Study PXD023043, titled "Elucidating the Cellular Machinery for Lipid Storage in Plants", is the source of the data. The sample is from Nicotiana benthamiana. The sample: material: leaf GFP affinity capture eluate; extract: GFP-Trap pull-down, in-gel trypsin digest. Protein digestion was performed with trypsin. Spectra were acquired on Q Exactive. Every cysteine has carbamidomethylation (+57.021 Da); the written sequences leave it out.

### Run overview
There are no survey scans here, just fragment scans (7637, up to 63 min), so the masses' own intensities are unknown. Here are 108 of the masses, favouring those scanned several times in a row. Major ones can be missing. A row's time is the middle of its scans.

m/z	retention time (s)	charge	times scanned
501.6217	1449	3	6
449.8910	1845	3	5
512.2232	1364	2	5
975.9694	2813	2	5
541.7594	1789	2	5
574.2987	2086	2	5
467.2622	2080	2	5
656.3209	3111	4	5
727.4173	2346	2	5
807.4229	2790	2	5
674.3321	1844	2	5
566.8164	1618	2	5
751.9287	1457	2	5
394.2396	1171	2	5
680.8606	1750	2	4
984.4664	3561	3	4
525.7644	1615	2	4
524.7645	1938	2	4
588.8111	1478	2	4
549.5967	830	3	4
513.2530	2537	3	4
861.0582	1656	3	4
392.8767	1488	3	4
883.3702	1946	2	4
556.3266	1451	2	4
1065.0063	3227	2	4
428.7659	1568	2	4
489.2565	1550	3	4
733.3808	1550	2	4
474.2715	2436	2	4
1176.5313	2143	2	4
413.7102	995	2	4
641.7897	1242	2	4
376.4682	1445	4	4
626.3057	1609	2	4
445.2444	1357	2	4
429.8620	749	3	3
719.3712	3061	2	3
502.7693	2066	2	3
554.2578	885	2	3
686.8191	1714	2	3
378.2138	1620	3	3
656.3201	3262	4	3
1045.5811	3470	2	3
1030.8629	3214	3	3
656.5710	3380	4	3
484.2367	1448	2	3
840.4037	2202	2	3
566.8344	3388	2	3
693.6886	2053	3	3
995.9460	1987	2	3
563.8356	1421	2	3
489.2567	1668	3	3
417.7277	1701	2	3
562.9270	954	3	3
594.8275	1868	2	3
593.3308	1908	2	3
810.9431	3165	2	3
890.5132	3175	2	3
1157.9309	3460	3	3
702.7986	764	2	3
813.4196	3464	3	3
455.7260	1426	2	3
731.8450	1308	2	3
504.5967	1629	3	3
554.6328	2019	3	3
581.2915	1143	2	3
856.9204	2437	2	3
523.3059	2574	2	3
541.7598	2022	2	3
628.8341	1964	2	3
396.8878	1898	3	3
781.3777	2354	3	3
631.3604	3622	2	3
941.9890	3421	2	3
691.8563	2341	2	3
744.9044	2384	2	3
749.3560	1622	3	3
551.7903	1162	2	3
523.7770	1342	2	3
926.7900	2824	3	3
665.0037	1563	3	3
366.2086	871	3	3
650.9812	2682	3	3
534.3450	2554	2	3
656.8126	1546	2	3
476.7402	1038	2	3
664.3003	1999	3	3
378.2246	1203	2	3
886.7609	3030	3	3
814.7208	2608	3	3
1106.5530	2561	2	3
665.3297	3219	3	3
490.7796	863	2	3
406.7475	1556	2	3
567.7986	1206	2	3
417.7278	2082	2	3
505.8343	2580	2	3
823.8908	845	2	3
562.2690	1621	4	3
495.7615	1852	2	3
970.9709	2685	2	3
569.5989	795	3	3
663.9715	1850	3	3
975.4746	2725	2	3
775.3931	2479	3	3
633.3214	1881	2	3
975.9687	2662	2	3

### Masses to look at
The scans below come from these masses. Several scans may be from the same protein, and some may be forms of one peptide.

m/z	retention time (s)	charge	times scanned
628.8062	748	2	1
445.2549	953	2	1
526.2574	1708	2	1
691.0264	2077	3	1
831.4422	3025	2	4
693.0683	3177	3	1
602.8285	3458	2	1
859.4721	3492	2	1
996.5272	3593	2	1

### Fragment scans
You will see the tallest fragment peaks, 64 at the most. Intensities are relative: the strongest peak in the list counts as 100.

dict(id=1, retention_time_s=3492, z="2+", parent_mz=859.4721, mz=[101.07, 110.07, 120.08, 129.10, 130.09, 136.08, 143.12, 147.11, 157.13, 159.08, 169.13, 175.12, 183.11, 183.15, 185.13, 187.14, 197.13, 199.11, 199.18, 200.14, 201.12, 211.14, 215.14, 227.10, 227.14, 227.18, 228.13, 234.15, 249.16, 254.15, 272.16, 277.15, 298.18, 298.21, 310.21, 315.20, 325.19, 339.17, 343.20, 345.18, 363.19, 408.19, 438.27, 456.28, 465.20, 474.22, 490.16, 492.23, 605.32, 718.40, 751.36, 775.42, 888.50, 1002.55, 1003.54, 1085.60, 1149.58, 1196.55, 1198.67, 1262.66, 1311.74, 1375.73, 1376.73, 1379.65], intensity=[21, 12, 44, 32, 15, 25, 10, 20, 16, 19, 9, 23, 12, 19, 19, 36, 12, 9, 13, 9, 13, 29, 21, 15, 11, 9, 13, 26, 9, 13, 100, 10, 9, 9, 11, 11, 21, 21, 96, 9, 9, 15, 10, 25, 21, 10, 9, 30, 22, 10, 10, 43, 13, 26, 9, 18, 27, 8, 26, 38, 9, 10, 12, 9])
ID: SALAILM(+15.99)NLGLIEESK, almost certain
From: Methylenetetrahydrofolate reductase (LOC107808152, J7EQB2, Nicotiana tabacum)
Peak identities: y(1) 147.11; y(2) 234.15; y(3) 363.19; y(4) 492.23; y(5) 605.32; y(6) 718.40; y(7) 775.42; y(8) 888.50; y(9) 1002.55; y(10) 1149.58; y(11) 1262.66; b(2) 159.08; b(3) 272.16; b(4) 343.20; b(5) 456.28; y(1)-H2O 129.10; y(1)-NH3 130.09; y(3)-H2O 345.18; y(4)-H2O 474.22; y(11)-CH4SO 1198.67; b(3)-H2O 254.15; b(4)-H2O 325.19; b(5)-H2O 438.27; a(4) 315.20; internal AL-CO 157.13; internal AL 185.13; internal IL-CO 199.18; internal NL-CO 200.14; internal IL 227.18; internal NL 228.13; internal LAI 298.21

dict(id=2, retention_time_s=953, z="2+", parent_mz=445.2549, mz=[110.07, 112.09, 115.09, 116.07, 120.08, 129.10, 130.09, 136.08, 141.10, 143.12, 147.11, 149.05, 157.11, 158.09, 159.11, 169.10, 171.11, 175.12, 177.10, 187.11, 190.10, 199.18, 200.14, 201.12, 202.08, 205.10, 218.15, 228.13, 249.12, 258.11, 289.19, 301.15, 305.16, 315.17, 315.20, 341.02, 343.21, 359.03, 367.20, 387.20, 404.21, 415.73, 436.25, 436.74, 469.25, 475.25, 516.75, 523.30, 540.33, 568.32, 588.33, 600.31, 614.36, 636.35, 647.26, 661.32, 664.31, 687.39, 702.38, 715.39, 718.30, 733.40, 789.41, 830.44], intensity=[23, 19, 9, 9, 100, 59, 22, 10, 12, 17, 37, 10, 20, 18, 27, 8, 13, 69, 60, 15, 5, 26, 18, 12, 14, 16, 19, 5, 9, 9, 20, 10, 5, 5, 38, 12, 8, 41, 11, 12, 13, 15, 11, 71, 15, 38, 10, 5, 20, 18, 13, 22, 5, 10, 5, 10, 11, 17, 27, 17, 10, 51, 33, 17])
ID: RPTNVFR, almost certain
From: Methylenetetrahydrofolate reductase (LOC107808152, J7EQB2, Nicotiana tabacum)
Peak identities: y(1) 175.12; y(5) 636.35; y(6) 733.40; y(6)(2+) 367.20; b(4) 469.25; b(5) 568.32; b(6) 715.39; y(1)-H2O 157.11; y(1)-NH3 158.09; y(2)-NH3 305.16; a(5) 540.33; a(6) 687.39; precursor-H2O(2+) 436.25; precursor-NH3(2+) 436.74; internal TNV 315.17; immonium R-NH3 112.09; immonium F 120.08

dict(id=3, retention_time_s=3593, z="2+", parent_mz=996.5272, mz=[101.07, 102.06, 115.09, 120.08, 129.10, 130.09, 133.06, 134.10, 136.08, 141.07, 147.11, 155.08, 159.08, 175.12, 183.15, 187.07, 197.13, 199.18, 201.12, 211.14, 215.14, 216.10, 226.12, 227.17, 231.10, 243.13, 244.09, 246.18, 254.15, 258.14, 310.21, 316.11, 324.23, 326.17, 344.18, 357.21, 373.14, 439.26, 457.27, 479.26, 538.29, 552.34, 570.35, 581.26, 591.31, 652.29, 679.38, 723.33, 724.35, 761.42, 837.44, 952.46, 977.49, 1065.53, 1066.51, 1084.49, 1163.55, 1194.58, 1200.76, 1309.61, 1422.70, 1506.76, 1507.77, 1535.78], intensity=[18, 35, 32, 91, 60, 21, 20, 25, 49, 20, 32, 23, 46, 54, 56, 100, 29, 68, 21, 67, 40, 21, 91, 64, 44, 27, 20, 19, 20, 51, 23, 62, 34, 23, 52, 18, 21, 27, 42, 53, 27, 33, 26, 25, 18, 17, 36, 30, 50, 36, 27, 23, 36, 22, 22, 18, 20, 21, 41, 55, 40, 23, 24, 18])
ID: ILTELLDELDIGEYEVK, almost certain
From: Histidine--tRNA ligase, cytoplasmic (LOC104232028, A0A1U7X183, Nicotiana sylvestris)
Peak identities: y(1) 147.11; y(2) 246.18; y(4) 538.29; y(6) 724.35; y(7) 837.44; y(8) 952.46; y(9) 1065.53; y(10) 1194.58; y(11) 1309.61; y(12) 1422.70; y(13) 1535.78; b(2) 227.17; b(4) 457.27; b(5) 570.35; y(1)-H2O 129.10; y(1)-NH3 130.09; y(3)-H2O 357.21; b(3)-H2O 310.21; b(4)-H2O 439.26; b(5)-H2O 552.34; a(2) 199.18; internal LTE-H2O 326.17; internal LTE 344.18; immonium E 102.06; immonium Y 136.08

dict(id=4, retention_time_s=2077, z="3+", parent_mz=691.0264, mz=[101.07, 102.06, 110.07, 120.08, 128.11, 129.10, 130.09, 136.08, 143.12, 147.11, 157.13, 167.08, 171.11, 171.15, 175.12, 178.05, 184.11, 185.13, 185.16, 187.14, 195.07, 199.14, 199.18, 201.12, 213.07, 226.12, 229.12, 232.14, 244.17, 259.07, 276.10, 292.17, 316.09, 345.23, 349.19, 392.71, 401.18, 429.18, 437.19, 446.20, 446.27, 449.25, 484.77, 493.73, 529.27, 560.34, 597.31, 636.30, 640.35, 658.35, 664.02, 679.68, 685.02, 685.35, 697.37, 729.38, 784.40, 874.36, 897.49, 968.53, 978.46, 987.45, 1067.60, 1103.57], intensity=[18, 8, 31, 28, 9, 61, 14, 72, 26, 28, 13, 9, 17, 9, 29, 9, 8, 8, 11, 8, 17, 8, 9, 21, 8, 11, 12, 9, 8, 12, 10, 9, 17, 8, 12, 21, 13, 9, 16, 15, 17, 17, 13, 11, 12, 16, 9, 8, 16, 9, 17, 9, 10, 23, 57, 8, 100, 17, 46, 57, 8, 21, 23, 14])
ID: QM(+15.99)GLSDKDIVALSGGHTLGR, almost certain
From: L-ascorbate peroxidase 2, cytosolic (LOC104221831, A0A1U7VTQ1, Nicotiana sylvestris)
Peak identities: y(1) 175.12; y(2) 232.14; y(3) 345.23; y(4) 446.27; y(5)(2+) 292.17; y(6) 640.35; y(7) 697.37; y(7)(2+) 349.19; y(8) 784.40; y(8)(2+) 392.71; y(9) 897.49; y(9)(2+) 449.25; y(10) 968.53; y(10)(2+) 484.77; y(11) 1067.60; b(2) 276.10; b(8)(2+) 446.20; b(2)-NH3 259.07; b(3)-NH3 316.09; b(4)-NH3 429.18; b(8)-NH3 874.36; b(8)-H2O(2+) 437.19; b(9)-NH3 987.45; b(9)-H2O(2+) 493.73; a(1) 101.07; precursor-H2O(3+) 685.02; precursor-NH3(3+) 685.35; internal GL-CO 143.12; internal AL-CO 157.13; internal GL 171.11; internal AL 185.13; internal LS 201.12; internal DI 229.12; immonium H 110.07

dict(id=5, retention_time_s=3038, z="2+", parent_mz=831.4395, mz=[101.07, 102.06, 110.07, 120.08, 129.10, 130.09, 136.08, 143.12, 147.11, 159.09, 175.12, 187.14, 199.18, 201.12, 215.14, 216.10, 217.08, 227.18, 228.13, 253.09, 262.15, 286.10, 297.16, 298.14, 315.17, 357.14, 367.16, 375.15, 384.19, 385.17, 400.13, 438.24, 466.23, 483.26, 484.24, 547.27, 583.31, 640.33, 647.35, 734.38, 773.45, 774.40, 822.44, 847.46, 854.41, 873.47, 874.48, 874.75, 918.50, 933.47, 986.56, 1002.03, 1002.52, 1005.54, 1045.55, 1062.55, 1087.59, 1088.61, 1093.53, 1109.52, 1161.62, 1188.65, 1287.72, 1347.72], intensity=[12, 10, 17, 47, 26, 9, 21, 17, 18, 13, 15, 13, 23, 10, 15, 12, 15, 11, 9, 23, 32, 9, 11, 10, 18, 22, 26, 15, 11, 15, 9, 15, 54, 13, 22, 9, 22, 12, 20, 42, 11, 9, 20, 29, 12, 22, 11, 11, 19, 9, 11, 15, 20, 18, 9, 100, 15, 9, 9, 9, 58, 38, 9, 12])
ID: SESAVTTIVNLAEEAK, highly likely
From: Mitochondrial adenine nucleotide transporter ADNT1-like (LOC104215245, A0A1U7VEG2, Nicotiana sylvestris)
Peak identities: y(1) 147.11; y(5) 547.27; y(7) 774.40; y(8) 873.47; y(9) 986.56; y(10) 1087.59; y(11) 1188.65; y(12) 1287.72; b(2) 217.08; b(4) 375.15; b(10) 1002.52; y(1)-H2O 129.10; y(1)-NH3 130.09; y(2)-NH3 201.12; b(3)-H2O 286.10; b(4)-H2O 357.14; precursor-H2O(2+) 822.44; immonium E 102.06

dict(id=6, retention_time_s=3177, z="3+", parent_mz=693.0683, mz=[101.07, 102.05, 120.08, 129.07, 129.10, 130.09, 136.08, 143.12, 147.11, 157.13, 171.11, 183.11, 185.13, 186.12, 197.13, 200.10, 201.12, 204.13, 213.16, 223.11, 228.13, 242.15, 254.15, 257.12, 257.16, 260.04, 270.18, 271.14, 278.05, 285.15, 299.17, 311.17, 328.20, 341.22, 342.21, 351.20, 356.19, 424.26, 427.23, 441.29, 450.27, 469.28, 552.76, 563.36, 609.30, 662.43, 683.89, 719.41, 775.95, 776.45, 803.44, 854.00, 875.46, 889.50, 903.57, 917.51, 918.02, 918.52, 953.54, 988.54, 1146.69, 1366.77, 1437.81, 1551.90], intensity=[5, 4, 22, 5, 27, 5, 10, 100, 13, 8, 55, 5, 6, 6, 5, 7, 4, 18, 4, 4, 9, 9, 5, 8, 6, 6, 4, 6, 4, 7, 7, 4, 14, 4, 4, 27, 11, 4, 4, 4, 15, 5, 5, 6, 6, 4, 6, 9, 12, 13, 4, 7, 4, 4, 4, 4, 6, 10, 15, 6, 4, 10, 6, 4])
ID: no reliable match

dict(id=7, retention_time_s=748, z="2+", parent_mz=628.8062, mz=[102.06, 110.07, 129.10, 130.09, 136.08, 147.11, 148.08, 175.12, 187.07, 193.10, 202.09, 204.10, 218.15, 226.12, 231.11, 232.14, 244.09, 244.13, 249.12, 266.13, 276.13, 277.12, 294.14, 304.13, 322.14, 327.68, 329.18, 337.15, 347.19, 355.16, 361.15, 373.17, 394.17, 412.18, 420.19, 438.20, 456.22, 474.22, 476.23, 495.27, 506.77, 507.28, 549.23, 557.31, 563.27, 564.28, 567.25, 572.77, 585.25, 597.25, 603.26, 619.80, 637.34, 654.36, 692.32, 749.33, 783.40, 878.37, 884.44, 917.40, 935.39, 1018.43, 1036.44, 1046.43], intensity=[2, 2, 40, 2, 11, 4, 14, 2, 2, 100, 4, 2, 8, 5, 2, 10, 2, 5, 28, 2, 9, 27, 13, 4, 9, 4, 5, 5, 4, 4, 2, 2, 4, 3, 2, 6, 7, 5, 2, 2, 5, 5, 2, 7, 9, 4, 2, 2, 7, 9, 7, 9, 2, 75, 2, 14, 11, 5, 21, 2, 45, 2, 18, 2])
ID: EDKTEPPVEGR, highly likely
From: L-ascorbate peroxidase 2, cytosolic (LOC104221831, A0A1U7VTQ1, Nicotiana sylvestris)
Peak identities: y(1) 175.12; y(2) 232.14; y(5) 557.31; y(6) 654.36; y(6)(2+) 327.68; y(7) 783.40; y(8) 884.44; y(9)(2+) 506.77; b(3) 373.17; b(4) 474.22; b(5) 603.26; y(6)-NH3 637.34; b(3)-H2O 355.16; b(5)-H2O 585.25; a(1) 102.06; precursor-H2O(2+) 619.80; y(9)(2+) 13C 507.28

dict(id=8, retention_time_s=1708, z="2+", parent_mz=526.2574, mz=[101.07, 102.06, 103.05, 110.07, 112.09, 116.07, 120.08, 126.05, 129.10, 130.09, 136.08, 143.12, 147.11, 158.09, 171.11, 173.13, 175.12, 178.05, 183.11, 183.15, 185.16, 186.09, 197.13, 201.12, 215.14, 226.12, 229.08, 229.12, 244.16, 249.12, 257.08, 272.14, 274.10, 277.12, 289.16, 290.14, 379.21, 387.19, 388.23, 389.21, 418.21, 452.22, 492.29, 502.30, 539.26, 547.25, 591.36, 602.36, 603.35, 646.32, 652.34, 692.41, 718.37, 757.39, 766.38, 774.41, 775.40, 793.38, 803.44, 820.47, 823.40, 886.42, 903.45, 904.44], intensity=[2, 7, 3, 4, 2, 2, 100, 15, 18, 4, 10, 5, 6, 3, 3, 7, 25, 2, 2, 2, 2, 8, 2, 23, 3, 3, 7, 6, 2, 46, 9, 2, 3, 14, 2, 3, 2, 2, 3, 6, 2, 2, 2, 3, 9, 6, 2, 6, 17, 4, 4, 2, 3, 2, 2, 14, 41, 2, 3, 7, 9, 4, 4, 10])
ID: DLGNISYNR, highly likely
From: Histidine--tRNA ligase, cytoplasmic (LOC104232028, A0A1U7X183, Nicotiana sylvestris)
Peak identities: y(1) 175.12; y(2) 289.16; y(3) 452.22; y(4) 539.26; y(5) 652.34; y(6) 766.38; y(7) 823.40; b(2) 229.12; y(1)-NH3 158.09; y(2)-NH3 272.14; a(2) 201.12; immonium R-NH3 112.09; immonium Y 136.08

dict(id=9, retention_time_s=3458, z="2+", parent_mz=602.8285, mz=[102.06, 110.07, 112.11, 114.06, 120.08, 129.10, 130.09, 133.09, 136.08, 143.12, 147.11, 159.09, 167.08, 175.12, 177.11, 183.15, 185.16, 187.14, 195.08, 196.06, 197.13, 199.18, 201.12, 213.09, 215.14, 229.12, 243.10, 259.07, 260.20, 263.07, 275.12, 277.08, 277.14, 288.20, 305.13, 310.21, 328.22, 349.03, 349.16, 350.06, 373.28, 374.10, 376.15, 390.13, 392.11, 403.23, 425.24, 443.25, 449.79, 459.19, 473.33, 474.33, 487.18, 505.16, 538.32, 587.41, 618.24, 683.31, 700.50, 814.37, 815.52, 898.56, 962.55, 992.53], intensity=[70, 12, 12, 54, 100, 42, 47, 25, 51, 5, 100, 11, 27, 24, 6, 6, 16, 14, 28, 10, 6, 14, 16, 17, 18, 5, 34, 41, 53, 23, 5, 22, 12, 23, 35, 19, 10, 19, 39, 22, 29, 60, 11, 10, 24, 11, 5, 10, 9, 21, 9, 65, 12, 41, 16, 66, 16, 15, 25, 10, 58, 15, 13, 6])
ID: (+42.01)-AEM(+15.99)DLLTIIK, almost certain
From: FRIGIDA-like protein (LOC104241421, A0A1U7Y5Z1, Nicotiana sylvestris)
Peak identities: y(1) 147.11; y(2) 260.20; y(3) 373.28; y(4) 474.33; y(5) 587.41; y(6) 700.50; y(7) 815.52; y(8) 962.55; b(1) 114.06; b(2) 243.10; b(3) 390.13; b(4) 505.16; b(5) 618.24; y(1)-H2O 129.10; y(1)-NH3 130.09; y(8)-CH4SO 898.56; b(7)-H2O 814.37; internal LLT-H2O 310.21; internal LLT 328.22; internal EM(+15.99)D-H2O 374.10; internal M(+15.99)DL 376.15; internal EM(+15.99)D 392.11; internal DLLT 443.25; immonium E 102.06

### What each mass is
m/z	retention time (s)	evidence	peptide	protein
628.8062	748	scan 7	EDKTEPPVEGR	L-ascorbate peroxidase 2, cytosolic (A0A1U7VTQ1)
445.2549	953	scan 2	RPTNVFR	Methylenetetrahydrofolate reductase (J7EQB2)
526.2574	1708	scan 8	DLGNISYNR	Histidine--tRNA ligase, cytoplasmic (A0A1U7X183)
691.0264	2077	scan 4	QM(+15.99)GLSDKDIVALSGGHTLGR	L-ascorbate peroxidase 2, cytosolic (A0A1U7VTQ1)
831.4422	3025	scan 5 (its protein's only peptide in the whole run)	SESAVTTIVNLAEEAK	Mitochondrial adenine nucleotide transporter ADNT1-like (A0A1U7VEG2) (rests on one peptide)
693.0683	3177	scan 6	not assigned	-
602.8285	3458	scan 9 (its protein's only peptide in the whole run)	(+42.01)-AEM(+15.99)DLLTIIK	FRIGIDA-like protein (A0A1U7Y5Z1) (rests on one peptide)
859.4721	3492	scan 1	SALAILM(+15.99)NLGLIEESK	Methylenetetrahydrofolate reductase (J7EQB2)
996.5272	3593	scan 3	ILTELLDELDIGEYEVK	Histidine--tRNA ligase, cytoplasmic (A0A1U7X183)

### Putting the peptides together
- Scans 1 and 2: 2 peptides of Methylenetetrahydrofolate reductase (LOC107808152, J7EQB2, Nicotiana tabacum). These scans cover residues 293-308 and 317-323 of its 595 residues.
- Scans 3 and 8: 2 peptides of Histidine--tRNA ligase, cytoplasmic (LOC104232028, A0A1U7X183, Nicotiana sylvestris). These scans cover residues 255-263 and 560-576 of its 858 residues.
- Scans 4 and 7: 2 peptides of L-ascorbate peroxidase 2, cytosolic (LOC104221831, A0A1U7VTQ1, Nicotiana sylvestris). These scans cover residues 120-130 and 148-167 of its 250 residues.